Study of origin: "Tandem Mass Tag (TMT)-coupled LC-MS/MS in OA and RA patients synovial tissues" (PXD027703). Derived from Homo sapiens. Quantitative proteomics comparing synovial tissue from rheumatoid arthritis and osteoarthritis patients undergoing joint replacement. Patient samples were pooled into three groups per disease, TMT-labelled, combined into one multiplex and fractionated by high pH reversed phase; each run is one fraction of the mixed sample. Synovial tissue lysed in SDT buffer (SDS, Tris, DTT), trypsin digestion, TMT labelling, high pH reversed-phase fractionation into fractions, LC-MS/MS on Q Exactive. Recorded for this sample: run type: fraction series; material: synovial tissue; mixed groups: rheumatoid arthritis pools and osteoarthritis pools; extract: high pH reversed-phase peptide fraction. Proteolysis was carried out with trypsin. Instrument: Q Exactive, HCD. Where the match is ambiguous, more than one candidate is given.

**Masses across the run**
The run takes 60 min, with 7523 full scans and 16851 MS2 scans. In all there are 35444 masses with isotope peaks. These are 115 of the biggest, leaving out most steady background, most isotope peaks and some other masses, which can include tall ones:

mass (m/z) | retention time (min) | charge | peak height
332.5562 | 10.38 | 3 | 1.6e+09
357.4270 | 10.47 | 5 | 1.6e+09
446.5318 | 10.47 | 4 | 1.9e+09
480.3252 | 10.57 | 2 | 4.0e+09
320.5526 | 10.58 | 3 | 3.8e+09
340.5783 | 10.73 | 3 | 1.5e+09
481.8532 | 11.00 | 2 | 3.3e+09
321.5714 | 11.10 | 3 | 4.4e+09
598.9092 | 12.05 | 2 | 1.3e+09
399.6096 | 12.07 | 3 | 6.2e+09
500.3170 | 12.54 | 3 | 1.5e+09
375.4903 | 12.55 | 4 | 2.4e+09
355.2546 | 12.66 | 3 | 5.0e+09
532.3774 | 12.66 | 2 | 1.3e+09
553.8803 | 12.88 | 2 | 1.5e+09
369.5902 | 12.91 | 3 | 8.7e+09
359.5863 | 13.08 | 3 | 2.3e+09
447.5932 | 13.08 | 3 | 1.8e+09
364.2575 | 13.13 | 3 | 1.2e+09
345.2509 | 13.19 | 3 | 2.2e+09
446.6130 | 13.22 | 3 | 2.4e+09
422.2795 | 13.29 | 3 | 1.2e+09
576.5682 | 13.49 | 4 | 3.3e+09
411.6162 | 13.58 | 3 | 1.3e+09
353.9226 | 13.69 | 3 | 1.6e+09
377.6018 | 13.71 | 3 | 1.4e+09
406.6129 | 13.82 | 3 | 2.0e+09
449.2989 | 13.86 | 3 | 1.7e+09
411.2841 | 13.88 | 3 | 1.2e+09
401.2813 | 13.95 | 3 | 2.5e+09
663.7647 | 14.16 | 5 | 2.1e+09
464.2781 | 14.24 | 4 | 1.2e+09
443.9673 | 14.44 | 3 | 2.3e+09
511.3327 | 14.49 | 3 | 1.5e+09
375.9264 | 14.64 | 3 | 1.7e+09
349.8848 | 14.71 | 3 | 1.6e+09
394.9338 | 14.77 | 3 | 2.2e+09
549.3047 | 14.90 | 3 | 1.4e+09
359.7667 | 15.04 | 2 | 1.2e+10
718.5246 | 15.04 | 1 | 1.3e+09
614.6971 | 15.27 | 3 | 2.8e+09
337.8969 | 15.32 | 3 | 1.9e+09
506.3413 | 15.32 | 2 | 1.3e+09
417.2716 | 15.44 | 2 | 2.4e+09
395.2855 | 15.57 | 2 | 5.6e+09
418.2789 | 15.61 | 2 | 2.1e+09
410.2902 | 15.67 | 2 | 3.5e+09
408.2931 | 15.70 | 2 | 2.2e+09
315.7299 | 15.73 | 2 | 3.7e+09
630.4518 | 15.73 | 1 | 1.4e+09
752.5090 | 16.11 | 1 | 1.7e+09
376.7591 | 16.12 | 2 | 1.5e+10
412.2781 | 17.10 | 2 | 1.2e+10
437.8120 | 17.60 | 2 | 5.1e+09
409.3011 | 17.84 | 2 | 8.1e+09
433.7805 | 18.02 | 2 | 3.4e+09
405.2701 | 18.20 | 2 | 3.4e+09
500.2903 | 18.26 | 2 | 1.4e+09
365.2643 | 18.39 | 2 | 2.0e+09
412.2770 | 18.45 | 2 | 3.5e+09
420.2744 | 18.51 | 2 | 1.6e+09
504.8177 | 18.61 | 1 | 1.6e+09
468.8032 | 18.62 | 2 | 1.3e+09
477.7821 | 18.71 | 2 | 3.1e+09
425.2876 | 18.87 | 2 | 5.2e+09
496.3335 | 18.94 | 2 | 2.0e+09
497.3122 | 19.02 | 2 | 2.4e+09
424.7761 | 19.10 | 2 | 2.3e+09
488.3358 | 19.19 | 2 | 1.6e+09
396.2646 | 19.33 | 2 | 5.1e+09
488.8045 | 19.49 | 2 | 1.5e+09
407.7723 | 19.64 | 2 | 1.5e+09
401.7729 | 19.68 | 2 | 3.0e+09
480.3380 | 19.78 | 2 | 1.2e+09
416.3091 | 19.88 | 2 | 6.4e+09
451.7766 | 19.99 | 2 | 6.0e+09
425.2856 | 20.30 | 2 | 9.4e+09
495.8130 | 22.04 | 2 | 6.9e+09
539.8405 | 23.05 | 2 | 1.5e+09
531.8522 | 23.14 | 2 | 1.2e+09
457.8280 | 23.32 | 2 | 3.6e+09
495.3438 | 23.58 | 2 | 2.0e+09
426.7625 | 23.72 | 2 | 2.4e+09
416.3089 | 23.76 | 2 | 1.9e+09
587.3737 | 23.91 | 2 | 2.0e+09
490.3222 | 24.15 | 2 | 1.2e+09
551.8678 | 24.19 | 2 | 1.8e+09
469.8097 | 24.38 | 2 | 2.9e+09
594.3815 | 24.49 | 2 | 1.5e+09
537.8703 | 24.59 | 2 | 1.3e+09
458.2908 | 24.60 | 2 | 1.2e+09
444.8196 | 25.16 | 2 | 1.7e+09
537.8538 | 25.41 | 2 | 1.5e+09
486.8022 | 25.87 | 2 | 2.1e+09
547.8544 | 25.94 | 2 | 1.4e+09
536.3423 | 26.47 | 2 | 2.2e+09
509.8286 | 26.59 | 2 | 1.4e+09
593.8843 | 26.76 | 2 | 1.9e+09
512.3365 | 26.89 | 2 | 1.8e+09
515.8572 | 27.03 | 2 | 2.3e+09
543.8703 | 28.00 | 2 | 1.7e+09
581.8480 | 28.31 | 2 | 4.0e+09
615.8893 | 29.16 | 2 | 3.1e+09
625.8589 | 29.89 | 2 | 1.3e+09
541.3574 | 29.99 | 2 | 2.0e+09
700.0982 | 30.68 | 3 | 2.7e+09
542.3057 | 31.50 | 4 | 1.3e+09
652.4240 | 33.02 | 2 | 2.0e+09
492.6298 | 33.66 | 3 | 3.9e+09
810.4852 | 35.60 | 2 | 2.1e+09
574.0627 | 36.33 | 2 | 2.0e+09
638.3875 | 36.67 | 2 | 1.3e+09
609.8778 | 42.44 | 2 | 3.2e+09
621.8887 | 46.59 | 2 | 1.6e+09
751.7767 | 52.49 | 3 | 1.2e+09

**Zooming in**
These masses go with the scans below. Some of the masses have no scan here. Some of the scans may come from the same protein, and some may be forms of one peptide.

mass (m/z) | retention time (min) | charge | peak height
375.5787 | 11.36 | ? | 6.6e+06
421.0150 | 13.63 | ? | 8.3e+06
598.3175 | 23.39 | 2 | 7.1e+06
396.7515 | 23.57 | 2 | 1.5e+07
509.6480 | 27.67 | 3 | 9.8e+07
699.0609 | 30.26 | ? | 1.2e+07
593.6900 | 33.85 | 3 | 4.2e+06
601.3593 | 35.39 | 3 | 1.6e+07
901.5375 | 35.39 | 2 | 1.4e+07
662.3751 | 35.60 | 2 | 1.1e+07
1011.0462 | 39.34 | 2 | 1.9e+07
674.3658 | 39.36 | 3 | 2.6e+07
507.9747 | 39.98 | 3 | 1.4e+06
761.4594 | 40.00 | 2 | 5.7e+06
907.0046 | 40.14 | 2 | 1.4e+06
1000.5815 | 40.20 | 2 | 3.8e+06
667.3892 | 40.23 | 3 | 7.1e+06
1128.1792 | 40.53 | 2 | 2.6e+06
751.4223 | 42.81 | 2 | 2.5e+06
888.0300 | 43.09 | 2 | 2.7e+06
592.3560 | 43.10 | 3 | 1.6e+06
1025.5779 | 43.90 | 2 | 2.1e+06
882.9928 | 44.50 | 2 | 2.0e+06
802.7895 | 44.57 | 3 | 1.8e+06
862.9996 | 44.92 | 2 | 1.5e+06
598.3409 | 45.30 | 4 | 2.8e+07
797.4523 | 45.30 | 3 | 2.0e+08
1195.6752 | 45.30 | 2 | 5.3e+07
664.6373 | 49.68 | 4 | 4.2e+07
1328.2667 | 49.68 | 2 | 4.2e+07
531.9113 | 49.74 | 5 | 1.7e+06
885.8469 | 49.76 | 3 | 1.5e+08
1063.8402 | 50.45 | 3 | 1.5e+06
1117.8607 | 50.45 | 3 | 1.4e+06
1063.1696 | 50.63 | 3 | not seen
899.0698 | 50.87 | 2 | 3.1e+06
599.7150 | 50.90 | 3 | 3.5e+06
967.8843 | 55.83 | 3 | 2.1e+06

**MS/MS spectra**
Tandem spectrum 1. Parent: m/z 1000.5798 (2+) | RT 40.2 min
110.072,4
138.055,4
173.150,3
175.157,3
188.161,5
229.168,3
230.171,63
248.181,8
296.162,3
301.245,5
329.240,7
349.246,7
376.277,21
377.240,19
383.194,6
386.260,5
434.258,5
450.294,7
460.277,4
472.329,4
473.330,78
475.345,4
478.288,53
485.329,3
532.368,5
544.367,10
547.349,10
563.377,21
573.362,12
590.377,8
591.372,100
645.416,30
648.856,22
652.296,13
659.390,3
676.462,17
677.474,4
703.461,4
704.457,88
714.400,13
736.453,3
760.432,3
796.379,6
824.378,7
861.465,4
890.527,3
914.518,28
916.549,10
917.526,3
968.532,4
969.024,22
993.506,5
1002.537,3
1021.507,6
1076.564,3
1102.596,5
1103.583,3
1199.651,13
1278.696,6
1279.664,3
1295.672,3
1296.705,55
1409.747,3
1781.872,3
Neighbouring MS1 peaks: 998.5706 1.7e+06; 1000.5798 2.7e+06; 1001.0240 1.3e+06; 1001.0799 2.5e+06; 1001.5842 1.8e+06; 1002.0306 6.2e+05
Sequence: [+229.1629]-FTLLPPTSPGDTAPK[+229.1629]
Reliability: secure
Peaks accounted for:
591.372: b3
704.457: b4
473.330: y2
230.171: tag ion
1296.705: y11
478.288: b2
645.416: y4
914.518: y7
648.856: y11²⁺
376.277: y1
563.377: a3
377.240: b1
676.462: a4
1199.651: y10
573.362: b3-H2O
544.367: y3
349.246: a1
450.294: a2
383.194: int PPTS
1278.696: y11-H2O
1102.596: y9
460.277: b2-H2O
296.162: int PPT
Probably mixed in: [+229.1629]-VGVNDFC[+57.0215]PM[+15.9949]GFGVK[+229.1629] [z=2] - b2 386.260, y2 475.345, b3 485.329, y3 532.368, b5 714.400, y5 736.453, b6 861.465, b7 1021.507

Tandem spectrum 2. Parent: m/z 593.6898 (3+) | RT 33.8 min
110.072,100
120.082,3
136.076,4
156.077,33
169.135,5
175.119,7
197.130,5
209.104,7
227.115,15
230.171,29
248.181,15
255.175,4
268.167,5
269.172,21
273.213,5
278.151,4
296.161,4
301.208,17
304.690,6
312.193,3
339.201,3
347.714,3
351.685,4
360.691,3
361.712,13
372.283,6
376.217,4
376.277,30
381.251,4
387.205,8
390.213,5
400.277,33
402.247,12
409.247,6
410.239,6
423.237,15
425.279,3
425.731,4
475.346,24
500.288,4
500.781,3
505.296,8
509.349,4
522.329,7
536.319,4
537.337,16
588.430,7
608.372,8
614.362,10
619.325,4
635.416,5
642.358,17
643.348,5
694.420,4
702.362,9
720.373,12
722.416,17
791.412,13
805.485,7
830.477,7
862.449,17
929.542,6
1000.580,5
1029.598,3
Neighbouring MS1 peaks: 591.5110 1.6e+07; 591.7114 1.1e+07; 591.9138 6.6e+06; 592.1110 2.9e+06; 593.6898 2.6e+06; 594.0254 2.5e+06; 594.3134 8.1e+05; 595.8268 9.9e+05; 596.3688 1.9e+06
Sequence: [+229.1629]-AVHANPPTLLLPVAH
Reliability: secure
Peaks accounted for:
110.072: imm(H)
156.077: y1
400.277: b2
230.171: tag ion
269.172: b3²⁺
301.208: b1
722.416: b5
537.337: b3
423.237: y4
227.115: y2
361.712: b5²⁺
608.372: b4
522.329: int PPTLL
209.104: y2-H2O
409.247: int PPTL
410.239: b6²⁺
304.690: b4²⁺
372.283: a2
635.416: int PPTLLL
197.130: int PV
273.213: a1
169.135: int PV-CO
268.167: int PVA
536.319: y5
694.420: a5
278.151: int PPT-H2O
381.251: int LPVA
500.288: b8-H2O²⁺
296.161: int PPT
312.193: int PTL
425.279: int PTLL
500.781: b8-NH3²⁺

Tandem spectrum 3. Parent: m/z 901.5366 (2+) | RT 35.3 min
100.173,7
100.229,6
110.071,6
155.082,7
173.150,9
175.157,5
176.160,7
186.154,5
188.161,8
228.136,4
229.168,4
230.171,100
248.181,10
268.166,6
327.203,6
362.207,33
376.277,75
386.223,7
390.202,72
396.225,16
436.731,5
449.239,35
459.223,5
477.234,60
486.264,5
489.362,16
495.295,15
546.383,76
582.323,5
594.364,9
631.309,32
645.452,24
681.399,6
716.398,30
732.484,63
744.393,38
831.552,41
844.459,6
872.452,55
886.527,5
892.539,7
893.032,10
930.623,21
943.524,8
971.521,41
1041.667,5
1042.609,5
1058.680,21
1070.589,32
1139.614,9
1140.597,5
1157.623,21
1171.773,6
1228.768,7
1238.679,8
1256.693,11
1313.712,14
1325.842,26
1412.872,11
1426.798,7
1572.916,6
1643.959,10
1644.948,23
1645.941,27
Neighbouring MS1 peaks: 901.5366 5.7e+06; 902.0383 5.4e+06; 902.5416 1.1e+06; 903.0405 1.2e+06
Sequence: [+229.1629]-C[+57.0215]SPGIQVVSVGIK[+229.1629]
Reliability: secure
Peaks accounted for:
230.171: tag ion
546.383: y3
376.277: y1
390.202: b1
732.484: y5
477.234: b2
872.452: b6
831.552: y6
971.521: b7
744.393: b5
449.239: a2
362.207: a1
631.309: b4
1070.589: b8
716.398: a5
1325.842: y11
645.452: y4
1157.623: b9
1058.680: y8
930.623: y7
489.362: y2
396.225: int PGIQ
495.295: int PGIQV
1313.712: b11
1412.872: y12
1256.693: b10
893.032: prec-NH3²⁺
594.364: int PGIQVV
1139.614: b9-H2O
943.524: a7
1238.679: b10-H2O
892.539: prec-H2O²⁺
1426.798: b12
155.082: int PG
844.459: a6
327.203: int QVV
268.166: int PGI
1171.773: y9
459.223: b2-H2O
1140.597: b9-NH3
228.136: int QV

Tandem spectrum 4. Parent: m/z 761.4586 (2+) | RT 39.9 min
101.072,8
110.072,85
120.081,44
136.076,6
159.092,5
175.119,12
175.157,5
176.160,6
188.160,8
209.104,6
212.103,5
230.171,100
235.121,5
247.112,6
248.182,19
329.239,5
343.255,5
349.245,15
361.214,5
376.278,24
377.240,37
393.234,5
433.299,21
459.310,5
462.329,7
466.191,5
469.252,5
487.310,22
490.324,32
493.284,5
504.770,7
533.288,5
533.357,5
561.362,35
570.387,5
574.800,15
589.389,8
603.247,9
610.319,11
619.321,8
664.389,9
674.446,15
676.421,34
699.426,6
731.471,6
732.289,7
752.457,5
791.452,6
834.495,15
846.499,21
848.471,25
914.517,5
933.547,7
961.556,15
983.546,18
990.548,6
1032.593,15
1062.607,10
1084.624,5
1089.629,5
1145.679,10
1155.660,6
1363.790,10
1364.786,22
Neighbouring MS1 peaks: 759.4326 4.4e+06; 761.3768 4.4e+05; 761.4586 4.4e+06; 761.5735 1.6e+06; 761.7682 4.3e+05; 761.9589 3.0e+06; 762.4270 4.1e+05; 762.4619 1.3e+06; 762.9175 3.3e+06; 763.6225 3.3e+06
Sequence: [+229.1629]-FLALGDSGVGK[+229.1629]
Reliability: secure
Peaks accounted for:
230.171: tag ion
120.081: imm(F)
377.240: b1
561.362: b3
676.421: y5
490.324: b2
848.471: y7
376.278: y1
433.299: y2
846.499: b6
349.245: a1
961.556: y8
1032.593: y9
674.446: b4
1145.679: y10
589.389: y4
462.329: a2
731.471: b5
990.548: b8
791.452: y6
1089.629: b9
752.457: prec-H2O²⁺

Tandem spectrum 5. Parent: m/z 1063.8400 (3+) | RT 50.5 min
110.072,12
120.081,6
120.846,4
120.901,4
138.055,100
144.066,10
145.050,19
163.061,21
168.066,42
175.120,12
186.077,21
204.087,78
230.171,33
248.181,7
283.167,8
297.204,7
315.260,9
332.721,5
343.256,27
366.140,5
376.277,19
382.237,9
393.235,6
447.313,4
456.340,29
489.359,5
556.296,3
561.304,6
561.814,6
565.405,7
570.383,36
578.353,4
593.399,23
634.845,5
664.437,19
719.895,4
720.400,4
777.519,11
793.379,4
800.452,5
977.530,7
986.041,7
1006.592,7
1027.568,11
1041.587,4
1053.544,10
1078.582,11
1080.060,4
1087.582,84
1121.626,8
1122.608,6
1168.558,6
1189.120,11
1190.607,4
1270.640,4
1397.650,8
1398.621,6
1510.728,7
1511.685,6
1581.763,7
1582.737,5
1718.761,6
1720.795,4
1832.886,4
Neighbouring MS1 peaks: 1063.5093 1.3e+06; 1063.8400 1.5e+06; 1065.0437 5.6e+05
Sequence: [+229.1629]-LLHALGGDDFLGMLN[+1216.4229]R as its M+2 isotope
Reliability: probable
Peaks accounted for:
138.055: oxonium HexNAc fragment
1087.582: Y1²⁺
204.087: oxonium HexNAc
168.066: oxonium HexNAc-2H2O
230.171: tag ion
456.340: b2
343.256: b1
593.399: b3
186.077: oxonium HexNAc-H2O
664.437: b4
110.072: imm(H)
175.120: y1
777.519: b5
1189.120: Y2²⁺
144.066: oxonium HexNAc fragment
315.260: a1
1121.626: b9
297.204: b3²⁺
986.041: Y0²⁺
565.405: a3
1006.592: b8
561.304: b9²⁺
120.081: imm(F)
332.721: b4²⁺
366.140: oxonium HexHexNAc
634.845: b10²⁺
720.400: b12²⁺ M+1
719.895: b12²⁺

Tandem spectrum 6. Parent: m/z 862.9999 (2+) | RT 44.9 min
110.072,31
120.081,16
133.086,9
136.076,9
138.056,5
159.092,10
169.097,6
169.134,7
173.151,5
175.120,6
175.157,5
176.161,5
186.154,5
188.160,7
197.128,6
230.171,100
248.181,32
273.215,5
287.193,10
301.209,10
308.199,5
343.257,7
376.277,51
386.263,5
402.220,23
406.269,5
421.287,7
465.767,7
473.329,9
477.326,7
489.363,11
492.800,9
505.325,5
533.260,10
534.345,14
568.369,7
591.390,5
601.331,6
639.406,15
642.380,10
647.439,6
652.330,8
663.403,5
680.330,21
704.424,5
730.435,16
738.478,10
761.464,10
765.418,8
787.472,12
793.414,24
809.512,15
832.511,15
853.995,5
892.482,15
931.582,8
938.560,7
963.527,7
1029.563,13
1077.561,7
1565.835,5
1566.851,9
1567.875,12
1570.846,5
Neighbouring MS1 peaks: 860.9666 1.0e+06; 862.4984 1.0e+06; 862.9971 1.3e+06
Sequence: [+229.1629]-GDMFLVANLGTK[+229.1629] as its M+1 isotope
Reliability: secure
Peaks accounted for:
230.171: tag ion
376.277: y1
793.414: b5
402.220: b2
680.330: b4
120.081: imm(F)
892.482: b6
832.511: y6
534.345: y3
533.260: b3
287.193: b1
765.418: a5
931.582: y7
652.330: a4
963.527: b7
477.326: y2
1077.561: b8
647.439: y4

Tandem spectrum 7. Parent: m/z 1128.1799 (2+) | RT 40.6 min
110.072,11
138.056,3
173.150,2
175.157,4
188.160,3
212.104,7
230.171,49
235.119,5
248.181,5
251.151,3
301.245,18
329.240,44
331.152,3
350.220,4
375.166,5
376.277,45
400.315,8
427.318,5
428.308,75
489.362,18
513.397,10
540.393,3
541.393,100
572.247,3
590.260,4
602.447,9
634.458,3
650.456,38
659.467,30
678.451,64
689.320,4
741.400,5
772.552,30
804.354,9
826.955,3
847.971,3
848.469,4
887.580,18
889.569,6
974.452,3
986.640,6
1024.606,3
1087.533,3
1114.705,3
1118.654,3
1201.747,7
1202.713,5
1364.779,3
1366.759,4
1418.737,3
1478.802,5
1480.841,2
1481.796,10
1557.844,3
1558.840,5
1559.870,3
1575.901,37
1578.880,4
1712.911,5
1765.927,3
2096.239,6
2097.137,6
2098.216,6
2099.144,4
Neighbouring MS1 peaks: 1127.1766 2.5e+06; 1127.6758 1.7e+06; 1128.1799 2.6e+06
Sequence: [+229.1629]-VVLHPNYSQVDIGLIK[+229.1629] as its M+2 isotope
Reliability: secure
Peaks accounted for:
541.393: b3
428.308: b2
678.451: b4
230.171: tag ion
376.277: y1
329.240: b1
650.456: a4
1575.901: y12
659.467: y4
772.552: y5
301.245: a1
887.580: y6
489.362: y2
110.072: imm(H)
1481.796: b11
513.397: a3
602.447: y3
400.315: a2
1201.747: y9
212.104: int PN
986.640: y7
375.166: int PNY
741.400: b11²⁺
235.119: int HP
848.469: y13-NH3²⁺
350.220: int VLH
590.260: int PNYSQ
1114.705: y8
847.971: y13-H2O²⁺
251.151: int LH
1118.654: prec-NH3²⁺

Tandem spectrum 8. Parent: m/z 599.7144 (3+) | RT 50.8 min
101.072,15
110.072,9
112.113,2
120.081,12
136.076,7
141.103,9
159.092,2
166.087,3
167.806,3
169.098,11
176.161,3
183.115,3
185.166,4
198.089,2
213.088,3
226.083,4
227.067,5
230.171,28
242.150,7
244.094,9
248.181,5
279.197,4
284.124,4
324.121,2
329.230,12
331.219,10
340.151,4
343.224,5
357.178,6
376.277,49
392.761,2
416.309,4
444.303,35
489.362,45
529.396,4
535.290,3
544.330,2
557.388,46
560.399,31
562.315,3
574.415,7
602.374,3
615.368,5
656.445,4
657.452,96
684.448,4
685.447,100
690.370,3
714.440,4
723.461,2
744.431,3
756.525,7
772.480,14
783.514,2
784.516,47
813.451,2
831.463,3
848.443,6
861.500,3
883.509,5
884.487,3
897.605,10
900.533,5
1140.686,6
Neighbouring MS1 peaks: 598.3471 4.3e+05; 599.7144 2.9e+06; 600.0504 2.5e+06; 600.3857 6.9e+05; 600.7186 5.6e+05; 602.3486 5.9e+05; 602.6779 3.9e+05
Sequence: [+229.1629]-TLLQVLQDPALK[+229.1629]
Reliability: secure
Peaks accounted for:
685.447: b4
657.452: y4
376.277: y1
784.516: b5
557.388: b3
489.362: y2
444.303: b2
560.399: y3
230.171: tag ion
101.072: imm(Q)
772.480: y5
329.230: y4²⁺
169.098: int PA
897.605: b6
331.219: b1
244.094: int QD
141.103: int PA-CO
242.150: int LQ
756.525: a5
357.178: int LQD
1140.686: b8
900.533: y6
883.509: y6-NH3
284.124: int DPA
416.309: a2
529.396: a3
213.088: int DP

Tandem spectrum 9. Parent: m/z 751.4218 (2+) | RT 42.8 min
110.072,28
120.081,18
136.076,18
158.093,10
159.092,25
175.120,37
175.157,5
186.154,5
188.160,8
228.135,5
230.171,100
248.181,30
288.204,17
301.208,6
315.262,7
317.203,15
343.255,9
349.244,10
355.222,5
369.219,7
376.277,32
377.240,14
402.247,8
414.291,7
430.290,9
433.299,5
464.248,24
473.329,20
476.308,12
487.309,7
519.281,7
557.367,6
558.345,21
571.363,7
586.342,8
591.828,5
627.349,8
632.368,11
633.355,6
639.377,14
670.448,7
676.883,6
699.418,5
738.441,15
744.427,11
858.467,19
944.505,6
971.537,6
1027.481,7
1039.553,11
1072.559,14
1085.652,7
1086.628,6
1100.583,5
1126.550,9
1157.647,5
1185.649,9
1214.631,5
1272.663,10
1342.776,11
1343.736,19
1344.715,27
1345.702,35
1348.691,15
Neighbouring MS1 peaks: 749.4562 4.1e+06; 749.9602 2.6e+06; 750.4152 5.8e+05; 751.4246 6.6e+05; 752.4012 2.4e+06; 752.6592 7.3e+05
Sequence: [+229.1629]-SLGAWNLENLR
Reliability: secure
Peaks accounted for:
230.171: tag ion
175.120: y1
159.092: imm(W)
558.345: b4
858.467: b6
288.204: y2
317.203: b1
1072.559: y9
744.427: b5
158.093: y1-NH3
1185.649: y10
430.290: b2
627.349: y5-NH3
402.247: y3
487.309: b3
944.505: y7
1100.583: b8
1214.631: b9

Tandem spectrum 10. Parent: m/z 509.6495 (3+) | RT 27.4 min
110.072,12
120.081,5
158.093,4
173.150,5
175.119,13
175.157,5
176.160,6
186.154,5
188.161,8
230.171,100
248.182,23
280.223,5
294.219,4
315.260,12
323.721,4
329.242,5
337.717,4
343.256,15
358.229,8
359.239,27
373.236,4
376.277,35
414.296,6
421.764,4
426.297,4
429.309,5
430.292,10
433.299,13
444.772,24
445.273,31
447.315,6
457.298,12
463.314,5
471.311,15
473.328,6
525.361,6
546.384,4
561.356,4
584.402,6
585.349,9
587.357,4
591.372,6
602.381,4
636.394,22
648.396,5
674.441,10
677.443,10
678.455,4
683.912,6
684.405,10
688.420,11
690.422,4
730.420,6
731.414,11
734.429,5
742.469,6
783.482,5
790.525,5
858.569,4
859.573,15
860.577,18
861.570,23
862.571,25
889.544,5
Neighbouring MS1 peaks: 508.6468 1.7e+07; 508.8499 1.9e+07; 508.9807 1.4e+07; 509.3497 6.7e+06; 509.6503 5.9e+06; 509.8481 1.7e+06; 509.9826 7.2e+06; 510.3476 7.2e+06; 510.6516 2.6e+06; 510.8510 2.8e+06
Sequence: [+229.1629]-GAILTGPPGTGK[+229.1629]
Reliability: probable
Peaks accounted for:
230.171: tag ion
376.277: y1
471.311: b3
433.299: y2
688.420: y5
585.349: y10²⁺
358.229: b2
742.469: b6
591.372: y4
584.402: b4

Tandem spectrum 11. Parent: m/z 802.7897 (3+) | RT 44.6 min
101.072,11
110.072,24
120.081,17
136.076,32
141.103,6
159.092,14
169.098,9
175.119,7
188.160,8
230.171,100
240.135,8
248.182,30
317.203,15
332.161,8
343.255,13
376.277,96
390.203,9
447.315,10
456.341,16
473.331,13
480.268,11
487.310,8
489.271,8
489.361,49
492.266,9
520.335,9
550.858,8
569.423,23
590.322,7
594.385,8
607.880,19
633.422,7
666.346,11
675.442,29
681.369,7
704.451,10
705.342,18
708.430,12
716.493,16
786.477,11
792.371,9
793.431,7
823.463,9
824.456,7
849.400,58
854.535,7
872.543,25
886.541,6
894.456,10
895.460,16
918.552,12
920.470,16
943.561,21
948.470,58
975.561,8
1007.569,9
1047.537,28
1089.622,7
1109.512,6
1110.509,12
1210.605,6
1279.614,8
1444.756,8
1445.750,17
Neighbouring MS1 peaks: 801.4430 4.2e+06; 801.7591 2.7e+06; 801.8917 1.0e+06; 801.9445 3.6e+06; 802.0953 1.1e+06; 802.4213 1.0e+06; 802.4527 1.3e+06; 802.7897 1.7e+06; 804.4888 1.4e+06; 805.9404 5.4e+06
Sequence: [+229.1629]-LLLFSDGNSQGATP[+15.9949]AAIEK[+229.1629]
Reliability: outside chance
Peaks accounted for:
230.171: tag ion
376.277: y1
569.423: b3
120.081: imm(F)
716.493: b4
456.341: b2
343.255: b1
918.552: b6
101.072: imm(Q)
487.310: y2-H2O
1089.622: b8

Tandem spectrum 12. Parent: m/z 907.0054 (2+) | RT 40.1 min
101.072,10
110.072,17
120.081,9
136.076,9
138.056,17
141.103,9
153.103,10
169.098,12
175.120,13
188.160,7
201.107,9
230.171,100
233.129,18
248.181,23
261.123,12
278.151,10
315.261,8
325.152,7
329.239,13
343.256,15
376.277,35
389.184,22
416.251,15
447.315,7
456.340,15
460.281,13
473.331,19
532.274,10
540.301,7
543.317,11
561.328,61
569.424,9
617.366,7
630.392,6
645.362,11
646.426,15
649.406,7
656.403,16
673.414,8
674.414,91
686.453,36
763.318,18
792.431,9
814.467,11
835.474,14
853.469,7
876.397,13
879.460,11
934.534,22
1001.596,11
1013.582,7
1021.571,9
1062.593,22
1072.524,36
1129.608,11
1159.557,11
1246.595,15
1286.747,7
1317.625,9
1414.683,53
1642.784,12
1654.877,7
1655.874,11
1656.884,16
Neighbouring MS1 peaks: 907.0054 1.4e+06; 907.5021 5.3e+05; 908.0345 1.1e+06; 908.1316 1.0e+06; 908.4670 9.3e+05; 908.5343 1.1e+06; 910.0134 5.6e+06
Sequence: [+229.1629]-GMGGLFSVGETTAK[+229.1629]
Reliability: probable
Peaks accounted for:
230.171: tag ion
376.277: y1
934.534: y7
835.474: y6
879.460: b7
645.362: b5
532.274: b4
792.431: b6
1021.571: y8
120.081: imm(F)
447.315: y2
617.366: a5
649.406: y4

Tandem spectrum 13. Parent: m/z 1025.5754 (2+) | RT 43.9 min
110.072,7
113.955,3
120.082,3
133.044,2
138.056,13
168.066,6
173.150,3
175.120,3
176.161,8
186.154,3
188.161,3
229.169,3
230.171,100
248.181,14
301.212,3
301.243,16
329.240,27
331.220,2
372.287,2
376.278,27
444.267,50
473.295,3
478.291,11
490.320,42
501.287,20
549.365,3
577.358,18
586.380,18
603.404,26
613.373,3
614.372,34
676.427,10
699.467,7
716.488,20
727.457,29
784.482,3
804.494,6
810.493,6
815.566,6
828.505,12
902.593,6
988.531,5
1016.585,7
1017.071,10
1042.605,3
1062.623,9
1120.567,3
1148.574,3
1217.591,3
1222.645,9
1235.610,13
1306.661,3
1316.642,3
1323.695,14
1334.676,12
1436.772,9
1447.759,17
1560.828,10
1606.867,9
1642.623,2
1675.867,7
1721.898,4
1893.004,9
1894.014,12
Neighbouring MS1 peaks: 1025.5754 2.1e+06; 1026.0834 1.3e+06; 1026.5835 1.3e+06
Sequence: [+229.1629]-VDGLLTC[+57.0215]C[+57.0215]SVLINK[+229.1629]
Reliability: secure
Peaks accounted for:
230.171: tag ion
444.267: b2
490.320: y2
614.372: b4
727.457: b5
329.240: b1
376.278: y1
603.404: y3
501.287: b3
716.488: y4
586.380: y3-NH3
1447.759: b11
301.243: a1
1323.695: y9
1235.610: b9
828.505: b6
1334.676: b10
1560.828: b12
1017.071: prec-NH3²⁺
1606.867: y12
1222.645: y8
1062.623: y7
1436.772: y10
699.467: y4-NH3
1016.585: prec-H2O²⁺
902.593: y6
810.493: b6-H2O
815.566: y5
988.531: b7
1721.898: y13
1148.574: b8
1217.591: b9-H2O
1316.642: b10-H2O
1120.567: a8
473.295: a3
1306.661: y9-NH3
133.044: imm(C(cam))

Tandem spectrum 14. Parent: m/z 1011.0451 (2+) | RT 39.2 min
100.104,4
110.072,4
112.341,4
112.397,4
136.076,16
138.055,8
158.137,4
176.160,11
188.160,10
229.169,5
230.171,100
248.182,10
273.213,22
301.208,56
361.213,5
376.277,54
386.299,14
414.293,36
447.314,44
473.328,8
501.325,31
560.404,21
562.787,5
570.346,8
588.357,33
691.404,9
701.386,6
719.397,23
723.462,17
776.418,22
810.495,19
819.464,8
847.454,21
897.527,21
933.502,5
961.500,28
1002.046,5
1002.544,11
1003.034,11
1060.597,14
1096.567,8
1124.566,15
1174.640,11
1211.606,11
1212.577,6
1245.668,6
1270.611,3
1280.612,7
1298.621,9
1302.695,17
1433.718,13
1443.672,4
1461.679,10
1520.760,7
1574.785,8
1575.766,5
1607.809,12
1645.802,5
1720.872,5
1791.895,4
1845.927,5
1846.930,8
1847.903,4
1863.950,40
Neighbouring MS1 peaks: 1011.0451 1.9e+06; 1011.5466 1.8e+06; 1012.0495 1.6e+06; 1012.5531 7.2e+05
Sequence: [+229.1629]-ALSSMGANYSSYLAK[+229.1629]
Reliability: secure
Peaks accounted for:
230.171: tag ion
301.208: b1
376.277: y1
447.314: y2
414.293: b2
588.357: b4
501.325: b3
961.500: b8
719.397: b5
273.213: a1
776.418: b6
560.404: y3
897.527: y6
847.454: b7
810.495: y5
1302.695: y10
723.462: y4
136.076: imm(Y)
1124.566: b9
1060.597: y7
386.299: a2
1433.718: y11
1607.809: y13
1174.640: y8
1211.606: b10
1002.544: prec-NH3²⁺
1461.679: b12
691.404: a5
1298.621: b11
1096.567: a9
570.346: b4-H2O
1574.785: b13
473.328: a3
819.464: a7
1280.612: b11-H2O
1520.760: y12
1245.668: y9
701.386: b5-H2O
1645.802: b14
1720.872: y14
1002.046: prec-H2O²⁺
933.502: a8
1443.672: b12-H2O

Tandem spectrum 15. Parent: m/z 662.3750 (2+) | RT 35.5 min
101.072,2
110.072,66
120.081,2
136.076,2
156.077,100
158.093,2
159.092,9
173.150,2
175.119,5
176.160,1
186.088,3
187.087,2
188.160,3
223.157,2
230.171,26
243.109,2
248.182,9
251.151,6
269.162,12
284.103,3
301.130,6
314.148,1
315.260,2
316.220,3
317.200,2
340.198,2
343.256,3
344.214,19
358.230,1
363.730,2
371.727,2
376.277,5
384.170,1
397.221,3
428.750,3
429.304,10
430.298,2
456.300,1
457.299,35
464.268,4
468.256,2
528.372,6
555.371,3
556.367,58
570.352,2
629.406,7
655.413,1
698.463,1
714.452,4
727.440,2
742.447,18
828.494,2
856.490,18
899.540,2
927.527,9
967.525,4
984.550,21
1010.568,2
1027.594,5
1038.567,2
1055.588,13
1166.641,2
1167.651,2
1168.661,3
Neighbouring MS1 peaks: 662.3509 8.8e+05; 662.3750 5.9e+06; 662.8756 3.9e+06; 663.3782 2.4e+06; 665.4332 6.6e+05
Sequence: [+229.1629]-NLVWNAGALH
Reliability: secure
Peaks accounted for:
156.077: y1
110.072: imm(H)
556.367: b3
457.299: b2
230.171: tag ion
984.550: b7
344.214: b1
742.447: b4
856.490: b5
1055.588: b8
269.162: y2
429.304: a2
927.527: b6
159.092: imm(W)
528.372: a3
251.151: y2-H2O
301.130: int WN
1027.594: a8
967.525: b7-NH3
714.452: a4
186.088: int NA
1168.661: b9
397.221: y4
316.220: a1
828.494: a5
340.198: y3
1038.567: b8-NH3
468.256: y5
243.109: int NAG
158.093: int NA-CO
314.148: int NAGA

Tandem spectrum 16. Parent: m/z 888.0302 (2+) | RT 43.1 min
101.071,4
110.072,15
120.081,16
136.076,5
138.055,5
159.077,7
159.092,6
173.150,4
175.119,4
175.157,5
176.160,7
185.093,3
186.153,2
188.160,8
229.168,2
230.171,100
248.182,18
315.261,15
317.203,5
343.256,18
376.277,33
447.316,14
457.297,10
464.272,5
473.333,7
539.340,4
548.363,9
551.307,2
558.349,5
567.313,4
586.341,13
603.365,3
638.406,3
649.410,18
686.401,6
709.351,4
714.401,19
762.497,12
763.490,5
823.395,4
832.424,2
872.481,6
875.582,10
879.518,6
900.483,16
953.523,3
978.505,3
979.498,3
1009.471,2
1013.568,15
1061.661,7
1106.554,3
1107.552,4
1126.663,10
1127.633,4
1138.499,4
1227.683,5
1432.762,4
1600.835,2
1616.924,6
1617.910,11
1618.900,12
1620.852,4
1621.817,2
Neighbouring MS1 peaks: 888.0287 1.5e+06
Sequence: [+229.1629]-INEQWLLTTAK[+229.1629]
Reliability: secure
Peaks accounted for:
230.171: tag ion
376.277: y1
714.401: b4
649.410: y4
343.256: b1
900.483: b5
315.261: a1
1013.568: b6
447.316: y2
586.341: b3
762.497: y5
1126.663: b7
875.582: y6
457.297: b2
548.363: y3
1061.661: y7
872.481: a5
879.518: prec-NH3²⁺
159.092: imm(W)
558.349: a3
101.071: imm(Q)

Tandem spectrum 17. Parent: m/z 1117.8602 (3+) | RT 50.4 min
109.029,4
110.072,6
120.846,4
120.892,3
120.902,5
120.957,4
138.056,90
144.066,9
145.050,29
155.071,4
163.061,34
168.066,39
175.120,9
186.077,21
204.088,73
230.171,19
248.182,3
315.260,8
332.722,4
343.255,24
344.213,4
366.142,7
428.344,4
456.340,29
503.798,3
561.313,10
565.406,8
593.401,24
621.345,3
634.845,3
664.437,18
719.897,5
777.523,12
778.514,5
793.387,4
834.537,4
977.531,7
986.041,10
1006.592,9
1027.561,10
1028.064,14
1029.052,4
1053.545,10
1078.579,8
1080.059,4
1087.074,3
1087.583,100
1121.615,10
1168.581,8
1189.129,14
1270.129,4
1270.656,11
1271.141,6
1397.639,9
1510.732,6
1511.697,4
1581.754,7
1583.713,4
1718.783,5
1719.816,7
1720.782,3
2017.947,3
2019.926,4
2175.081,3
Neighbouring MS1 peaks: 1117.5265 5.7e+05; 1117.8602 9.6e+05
Sequence: [+229.1629]-LLHALGGDDFLGMLN[+1378.4757]R as its M+2 isotope
Reliability: probable
Peaks accounted for:
1087.583: Y1²⁺
138.056: oxonium HexNAc fragment
204.088: oxonium HexNAc
168.066: oxonium HexNAc-2H2O
456.340: b2
593.401: b3
343.255: b1
186.077: oxonium HexNAc-H2O
230.171: tag ion
664.437: b4
1189.129: Y2²⁺
777.523: b5
1121.615: b9
986.041: Y0²⁺
561.313: b9²⁺
1006.592: b8
144.066: oxonium HexNAc fragment
175.120: y1
315.260: a1
565.406: a3
366.142: oxonium HexHexNAc
110.072: imm(H)
719.897: b12²⁺
834.537: b6
332.722: b4²⁺
428.344: a2
503.798: b8²⁺
634.845: b10²⁺

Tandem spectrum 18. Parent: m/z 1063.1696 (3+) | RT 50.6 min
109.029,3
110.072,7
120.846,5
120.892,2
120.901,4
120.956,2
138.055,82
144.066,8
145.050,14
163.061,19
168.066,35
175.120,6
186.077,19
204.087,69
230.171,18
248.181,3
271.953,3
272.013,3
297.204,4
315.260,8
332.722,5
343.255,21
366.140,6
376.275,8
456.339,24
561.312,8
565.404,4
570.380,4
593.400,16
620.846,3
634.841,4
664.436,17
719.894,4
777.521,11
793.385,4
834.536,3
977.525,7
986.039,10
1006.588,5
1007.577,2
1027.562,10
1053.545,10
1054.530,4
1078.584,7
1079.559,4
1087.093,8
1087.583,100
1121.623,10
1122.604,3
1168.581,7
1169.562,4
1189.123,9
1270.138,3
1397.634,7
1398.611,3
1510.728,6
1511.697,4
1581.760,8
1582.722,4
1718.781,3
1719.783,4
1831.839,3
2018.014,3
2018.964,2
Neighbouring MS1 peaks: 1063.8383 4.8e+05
Sequence: none found

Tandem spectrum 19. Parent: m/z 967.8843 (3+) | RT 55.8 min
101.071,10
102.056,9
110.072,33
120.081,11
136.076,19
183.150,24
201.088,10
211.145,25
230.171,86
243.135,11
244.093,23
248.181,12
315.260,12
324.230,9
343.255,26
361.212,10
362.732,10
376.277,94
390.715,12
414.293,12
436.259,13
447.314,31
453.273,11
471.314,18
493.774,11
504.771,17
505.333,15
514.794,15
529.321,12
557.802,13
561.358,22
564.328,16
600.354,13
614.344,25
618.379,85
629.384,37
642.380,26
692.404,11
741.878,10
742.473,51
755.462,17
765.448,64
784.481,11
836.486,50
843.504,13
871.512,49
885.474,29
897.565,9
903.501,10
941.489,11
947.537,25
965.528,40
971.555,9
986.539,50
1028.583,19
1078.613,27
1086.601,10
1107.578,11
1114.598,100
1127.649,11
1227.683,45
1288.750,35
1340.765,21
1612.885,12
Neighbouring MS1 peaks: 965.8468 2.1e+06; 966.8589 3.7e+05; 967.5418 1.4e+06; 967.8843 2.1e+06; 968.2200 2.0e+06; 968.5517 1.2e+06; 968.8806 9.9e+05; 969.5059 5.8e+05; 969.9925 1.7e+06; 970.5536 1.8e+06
Sequence: [+229.1629]-IQGTLEDQIISANPLLEAFGNAK[+229.1629] as its M+1 isotope
Reliability: probable
Peaks accounted for:
1114.598: b8
376.277: y1
230.171: tag ion
618.379: y4
765.448: y5
742.473: b5
836.486: y6
986.539: b7
871.512: b6
1227.683: b9
965.528: y7
629.384: b4
1288.750: y10
447.314: y2
1078.613: y8
343.255: b1
211.145: int PL
183.150: int PL-CO
244.093: int DQ
561.358: y3
1340.765: b10
471.314: b2
315.260: a1
1612.885: b13
453.273: int PLLE
120.081: imm(F)
243.135: int LE
1086.601: a8
201.088: int EA
101.071: imm(Q)
324.230: int PLL
102.056: imm(E)

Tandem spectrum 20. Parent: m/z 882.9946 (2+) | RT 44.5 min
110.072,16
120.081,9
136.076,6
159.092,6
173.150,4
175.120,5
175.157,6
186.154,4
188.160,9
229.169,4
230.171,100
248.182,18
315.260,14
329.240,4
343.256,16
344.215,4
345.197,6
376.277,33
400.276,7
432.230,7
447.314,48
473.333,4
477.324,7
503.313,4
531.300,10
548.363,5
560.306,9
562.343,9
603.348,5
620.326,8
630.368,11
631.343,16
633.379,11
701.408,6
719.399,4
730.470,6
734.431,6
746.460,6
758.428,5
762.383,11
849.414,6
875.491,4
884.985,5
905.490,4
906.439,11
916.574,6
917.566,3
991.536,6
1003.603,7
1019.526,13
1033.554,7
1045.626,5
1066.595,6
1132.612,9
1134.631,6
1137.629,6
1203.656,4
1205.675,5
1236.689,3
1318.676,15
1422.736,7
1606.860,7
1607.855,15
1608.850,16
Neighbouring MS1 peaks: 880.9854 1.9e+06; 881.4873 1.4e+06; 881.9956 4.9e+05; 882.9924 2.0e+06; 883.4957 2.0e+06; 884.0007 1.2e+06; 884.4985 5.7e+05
Sequence: [+229.1629]-IGC[+57.0215]AMSGLIADAK[+229.1629]
Reliability: secure
Peaks accounted for:
230.171: tag ion
447.314: y2
376.277: y1
631.343: b4
343.256: b1
1318.676: b11
315.260: a1
1019.526: b8
633.379: y4
906.439: b7
762.383: b5
560.306: b3
1132.612: b9
562.343: y3
1422.736: y12
400.276: b2
1003.603: y8
746.460: y5
991.536: a8
916.574: y7
849.414: b6
1134.631: y9
603.348: y10²⁺
1205.675: y10
1203.656: b10

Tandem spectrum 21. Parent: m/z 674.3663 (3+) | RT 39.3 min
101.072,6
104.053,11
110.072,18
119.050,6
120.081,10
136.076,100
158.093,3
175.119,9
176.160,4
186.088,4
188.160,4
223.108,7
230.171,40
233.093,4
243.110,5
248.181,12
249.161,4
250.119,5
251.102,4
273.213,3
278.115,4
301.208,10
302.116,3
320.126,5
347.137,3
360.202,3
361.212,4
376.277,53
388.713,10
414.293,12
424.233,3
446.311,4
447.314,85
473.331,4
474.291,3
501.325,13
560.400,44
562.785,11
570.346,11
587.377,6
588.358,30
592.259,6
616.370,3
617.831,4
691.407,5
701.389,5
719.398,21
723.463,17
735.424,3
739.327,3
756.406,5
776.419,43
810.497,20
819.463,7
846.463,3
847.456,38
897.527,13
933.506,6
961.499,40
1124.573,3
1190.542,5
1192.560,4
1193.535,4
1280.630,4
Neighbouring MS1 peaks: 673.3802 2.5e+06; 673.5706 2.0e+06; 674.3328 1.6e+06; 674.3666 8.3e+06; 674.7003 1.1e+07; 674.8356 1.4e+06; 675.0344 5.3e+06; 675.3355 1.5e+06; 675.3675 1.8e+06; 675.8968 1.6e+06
Same neutral mass as scan 14, in a different charge state and at about the same time. The peaks in common include scan 14's b8, b9, y1, y2, y3, y4, y5 and y6.
Sequence: [+229.1629]-ALSSMGANYSSYLAK[+229.1629]
Reliability: secure
Peaks accounted for:
136.076: imm(Y)
447.314: y2
376.277: y1
560.400: y3
776.419: b6
230.171: tag ion
961.499: b8
847.456: b7
588.358: b4
719.398: b5
810.497: y5
723.463: y4
897.527: y6
501.325: b3
414.293: b2
104.053: imm(M)
570.346: b4-H2O
301.208: b1
819.463: a7
223.108: int YS-CO
933.506: a8
691.407: a5
250.119: int NY-CO
243.110: int GAN
701.389: b5-H2O
1280.630: b11-H2O
233.093: int YS-H2O
251.102: int YS
186.088: int AN
278.115: int NY
473.331: a3
1124.573: b9
158.093: int AN-CO
273.213: a1
347.137: int SMGA

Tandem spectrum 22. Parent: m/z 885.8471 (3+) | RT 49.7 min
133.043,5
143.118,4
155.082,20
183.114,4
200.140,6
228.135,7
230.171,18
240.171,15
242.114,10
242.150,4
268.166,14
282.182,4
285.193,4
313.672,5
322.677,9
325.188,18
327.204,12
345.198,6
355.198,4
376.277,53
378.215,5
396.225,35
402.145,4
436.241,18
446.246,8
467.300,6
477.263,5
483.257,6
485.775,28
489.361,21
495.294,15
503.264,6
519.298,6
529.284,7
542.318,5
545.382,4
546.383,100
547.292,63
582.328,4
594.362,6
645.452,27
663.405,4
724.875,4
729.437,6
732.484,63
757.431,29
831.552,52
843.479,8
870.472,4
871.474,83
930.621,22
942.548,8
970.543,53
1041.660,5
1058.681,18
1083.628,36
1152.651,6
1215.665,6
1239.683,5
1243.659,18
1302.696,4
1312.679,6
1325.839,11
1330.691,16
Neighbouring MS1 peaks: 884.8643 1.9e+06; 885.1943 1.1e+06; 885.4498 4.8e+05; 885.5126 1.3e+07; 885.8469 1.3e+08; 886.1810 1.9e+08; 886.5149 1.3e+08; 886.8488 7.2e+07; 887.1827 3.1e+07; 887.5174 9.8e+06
Compared with scan 3, the neutral mass is about 853.46 Da heavier. Recurring here: scan 3's y2, y3, y4, y5, y6, y7, y8 and y11. Shifted by that mass: that scan's b1 to 1243.659 (b9 here), b2 to 1330.691 (b10 here).
Sequence: [+229.1629]-DTTPLNVLC[+57.0215]SPGIQVVSVGIK[+229.1629]
Reliability: secure
Peaks accounted for:
546.383: y3
871.474: b6
732.484: y5
547.292: b3
376.277: y1
970.543: b7
831.552: y6
1083.628: b8
396.225: int PGIQ
757.431: b5
645.452: y4
930.621: y7
489.361: y2
155.082: int PG
1243.659: b9
325.188: int PLN
1058.681: y8
230.171: tag ion
1330.691: b10
495.294: int PGIQV
268.166: int PGI
327.204: int LNV
1325.839: y11
242.114: int SPG
446.246: b2
942.548: a7
843.479: a6
228.135: int LN
529.284: b3-H2O
200.140: int LN-CO
519.298: a3
1312.679: b10-H2O
1215.665: a9
729.437: a5
345.198: b1
594.362: int PGIQVV
133.043: imm(C(cam))
1041.660: y8-NH3
1302.696: a10
355.198: int SPGI
242.150: int IQ
402.145: int C[+57.0215]SPG

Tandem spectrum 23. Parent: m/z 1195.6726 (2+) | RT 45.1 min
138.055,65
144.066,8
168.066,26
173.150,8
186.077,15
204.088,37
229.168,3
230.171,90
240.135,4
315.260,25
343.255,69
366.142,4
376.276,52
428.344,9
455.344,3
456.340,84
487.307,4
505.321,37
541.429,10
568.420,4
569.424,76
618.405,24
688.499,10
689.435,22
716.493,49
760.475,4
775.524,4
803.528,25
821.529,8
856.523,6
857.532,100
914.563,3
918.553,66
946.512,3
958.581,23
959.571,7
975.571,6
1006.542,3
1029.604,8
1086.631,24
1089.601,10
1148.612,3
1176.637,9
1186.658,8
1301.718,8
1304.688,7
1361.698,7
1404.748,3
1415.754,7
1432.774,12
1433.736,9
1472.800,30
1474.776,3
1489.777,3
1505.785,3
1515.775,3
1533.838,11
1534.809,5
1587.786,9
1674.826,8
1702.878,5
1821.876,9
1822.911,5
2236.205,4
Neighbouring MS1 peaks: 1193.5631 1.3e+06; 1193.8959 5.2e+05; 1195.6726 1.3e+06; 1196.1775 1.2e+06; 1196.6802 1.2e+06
Sequence: [+229.1629]-LLLFSDGNSQGATPAAIEK[+229.1629]
Reliability: secure
Peaks accounted for:
857.532: y6
230.171: tag ion
456.340: b2
569.424: b3
343.255: b1
918.553: b6
376.276: y1
716.493: b4
505.321: y2
1472.800: y13
803.528: b5
315.260: a1
1086.631: y9
618.405: y3
958.581: y7
689.435: y4
1432.774: b12
1533.838: b13
688.499: a4
541.429: a3
1089.601: b8
1176.637: b9
428.344: a2
1301.718: y11
1186.658: prec-H2O²⁺
1029.604: y8
1674.826: y15
1304.688: b10
1415.754: y12
975.571: b7
760.475: y5
240.135: int PAA
487.307: y2-H2O
1515.775: b13-H2O

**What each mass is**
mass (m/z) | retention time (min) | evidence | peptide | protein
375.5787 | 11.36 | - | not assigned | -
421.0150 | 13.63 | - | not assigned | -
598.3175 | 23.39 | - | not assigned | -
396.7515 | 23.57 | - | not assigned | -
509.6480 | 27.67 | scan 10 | [+229.1629]-GAILTGPPGTGK[+229.1629] | AFG3L2
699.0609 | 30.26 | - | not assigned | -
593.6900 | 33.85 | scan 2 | [+229.1629]-AVHANPPTLLLPVAH | MOGS
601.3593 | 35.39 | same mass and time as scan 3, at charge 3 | [+229.1629]-C[+57.0215]SPGIQVVSVGIK[+229.1629] | COL6A1
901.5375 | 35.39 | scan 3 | [+229.1629]-C[+57.0215]SPGIQVVSVGIK[+229.1629] | COL6A1
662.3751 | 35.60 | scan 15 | [+229.1629]-NLVWNAGALH | COL6A1
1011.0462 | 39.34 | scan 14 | [+229.1629]-ALSSMGANYSSYLAK[+229.1629] | TNNT3
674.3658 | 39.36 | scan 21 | [+229.1629]-ALSSMGANYSSYLAK[+229.1629] | TNNT3
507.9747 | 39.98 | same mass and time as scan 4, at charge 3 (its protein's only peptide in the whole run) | [+229.1629]-FLALGDSGVGK[+229.1629] | RAB27A (rests on one peptide)
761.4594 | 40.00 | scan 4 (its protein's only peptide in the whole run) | [+229.1629]-FLALGDSGVGK[+229.1629] | RAB27A (rests on one peptide)
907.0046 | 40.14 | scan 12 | [+229.1629]-GMGGLFSVGETTAK[+229.1629] | AFG3L2
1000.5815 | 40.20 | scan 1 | [+229.1629]-FTLLPPTSPGDTAPK[+229.1629] | MOGS
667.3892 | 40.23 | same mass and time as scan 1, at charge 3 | [+229.1629]-FTLLPPTSPGDTAPK[+229.1629] | MOGS
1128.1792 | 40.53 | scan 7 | [+229.1629]-VVLHPNYSQVDIGLIK[+229.1629] as its M+2 isotope | HP
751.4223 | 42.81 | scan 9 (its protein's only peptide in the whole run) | [+229.1629]-SLGAWNLENLR | NES (rests on one peptide)
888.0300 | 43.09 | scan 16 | [+229.1629]-INEQWLLTTAK[+229.1629] | HP (or a close relative)
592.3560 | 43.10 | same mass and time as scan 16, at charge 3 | [+229.1629]-INEQWLLTTAK[+229.1629] | HP (or a close relative)
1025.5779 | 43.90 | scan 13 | [+229.1629]-VDGLLTC[+57.0215]C[+57.0215]SVLINK[+229.1629] | DDAH1
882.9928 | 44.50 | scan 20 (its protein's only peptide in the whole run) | [+229.1629]-IGC[+57.0215]AMSGLIADAK[+229.1629] | PSMA5 (rests on one peptide)
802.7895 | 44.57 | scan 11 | [+229.1629]-LLLFSDGNSQGATP[+15.9949]AAIEK[+229.1629] (only a guess) | COL6A1, if the peptide is right
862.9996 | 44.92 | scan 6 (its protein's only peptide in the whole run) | [+229.1629]-GDMFLVANLGTK[+229.1629] as its M+1 isotope | BTD (rests on one peptide)
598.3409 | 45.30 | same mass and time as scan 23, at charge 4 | [+229.1629]-LLLFSDGNSQGATPAAIEK[+229.1629] | COL6A1
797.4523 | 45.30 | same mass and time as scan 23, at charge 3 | [+229.1629]-LLLFSDGNSQGATPAAIEK[+229.1629] | COL6A1
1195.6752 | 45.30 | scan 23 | [+229.1629]-LLLFSDGNSQGATPAAIEK[+229.1629] | COL6A1
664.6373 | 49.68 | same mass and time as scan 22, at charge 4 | [+229.1629]-DTTPLNVLC[+57.0215]SPGIQVVSVGIK[+229.1629] | COL6A1
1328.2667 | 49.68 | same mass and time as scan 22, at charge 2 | [+229.1629]-DTTPLNVLC[+57.0215]SPGIQVVSVGIK[+229.1629] | COL6A1
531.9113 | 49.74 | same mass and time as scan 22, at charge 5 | [+229.1629]-DTTPLNVLC[+57.0215]SPGIQVVSVGIK[+229.1629] | COL6A1
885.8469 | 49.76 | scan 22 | [+229.1629]-DTTPLNVLC[+57.0215]SPGIQVVSVGIK[+229.1629] | COL6A1
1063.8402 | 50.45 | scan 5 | [+229.1629]-LLHALGGDDFLGMLN[+1216.4229]R as its M+2 isotope | PCYOX1
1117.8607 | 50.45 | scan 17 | [+229.1629]-LLHALGGDDFLGMLN[+1378.4757]R as its M+2 isotope | PCYOX1
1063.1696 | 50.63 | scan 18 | not assigned | -
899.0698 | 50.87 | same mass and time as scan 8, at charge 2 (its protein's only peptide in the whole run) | [+229.1629]-TLLQVLQDPALK[+229.1629] | THEMIS2 (rests on one peptide)
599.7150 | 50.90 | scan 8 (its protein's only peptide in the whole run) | [+229.1629]-TLLQVLQDPALK[+229.1629] | THEMIS2 (rests on one peptide)
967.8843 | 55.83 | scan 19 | [+229.1629]-IQGTLEDQIISANPLLEAFGNAK[+229.1629] as its M+1 isotope | MYH2

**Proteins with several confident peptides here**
- Scans 1 and 2: 2 peptides of Mannosyl-oligosaccharide glucosidase (MOGS, Q13724). These scans cover residues 242-256 and 507-521 of its 837 residues.
- Scans 3, 15, 22 and 23: 4 peptides of Collagen alpha-1(VI) chain (COL6A1, P12109). These scans cover residues 83-92, 737-757 and 939-957 of its 1028 residues. Scan 11 may belong here too.
- Scans 7 and 16: 2 peptides of Haptoglobin (HP, P00738). These scans cover residues 192-202 and 236-251 of its 406 residues. 1 of the peptides could also come from a close relative.
- Scans 10 and 12: 2 peptides of Mitochondrial inner membrane m-AAA protease component AFG3L2 (AFG3L2, Q9Y4W6). These scans cover residues 284-297 and 343-354 of its 797 residues.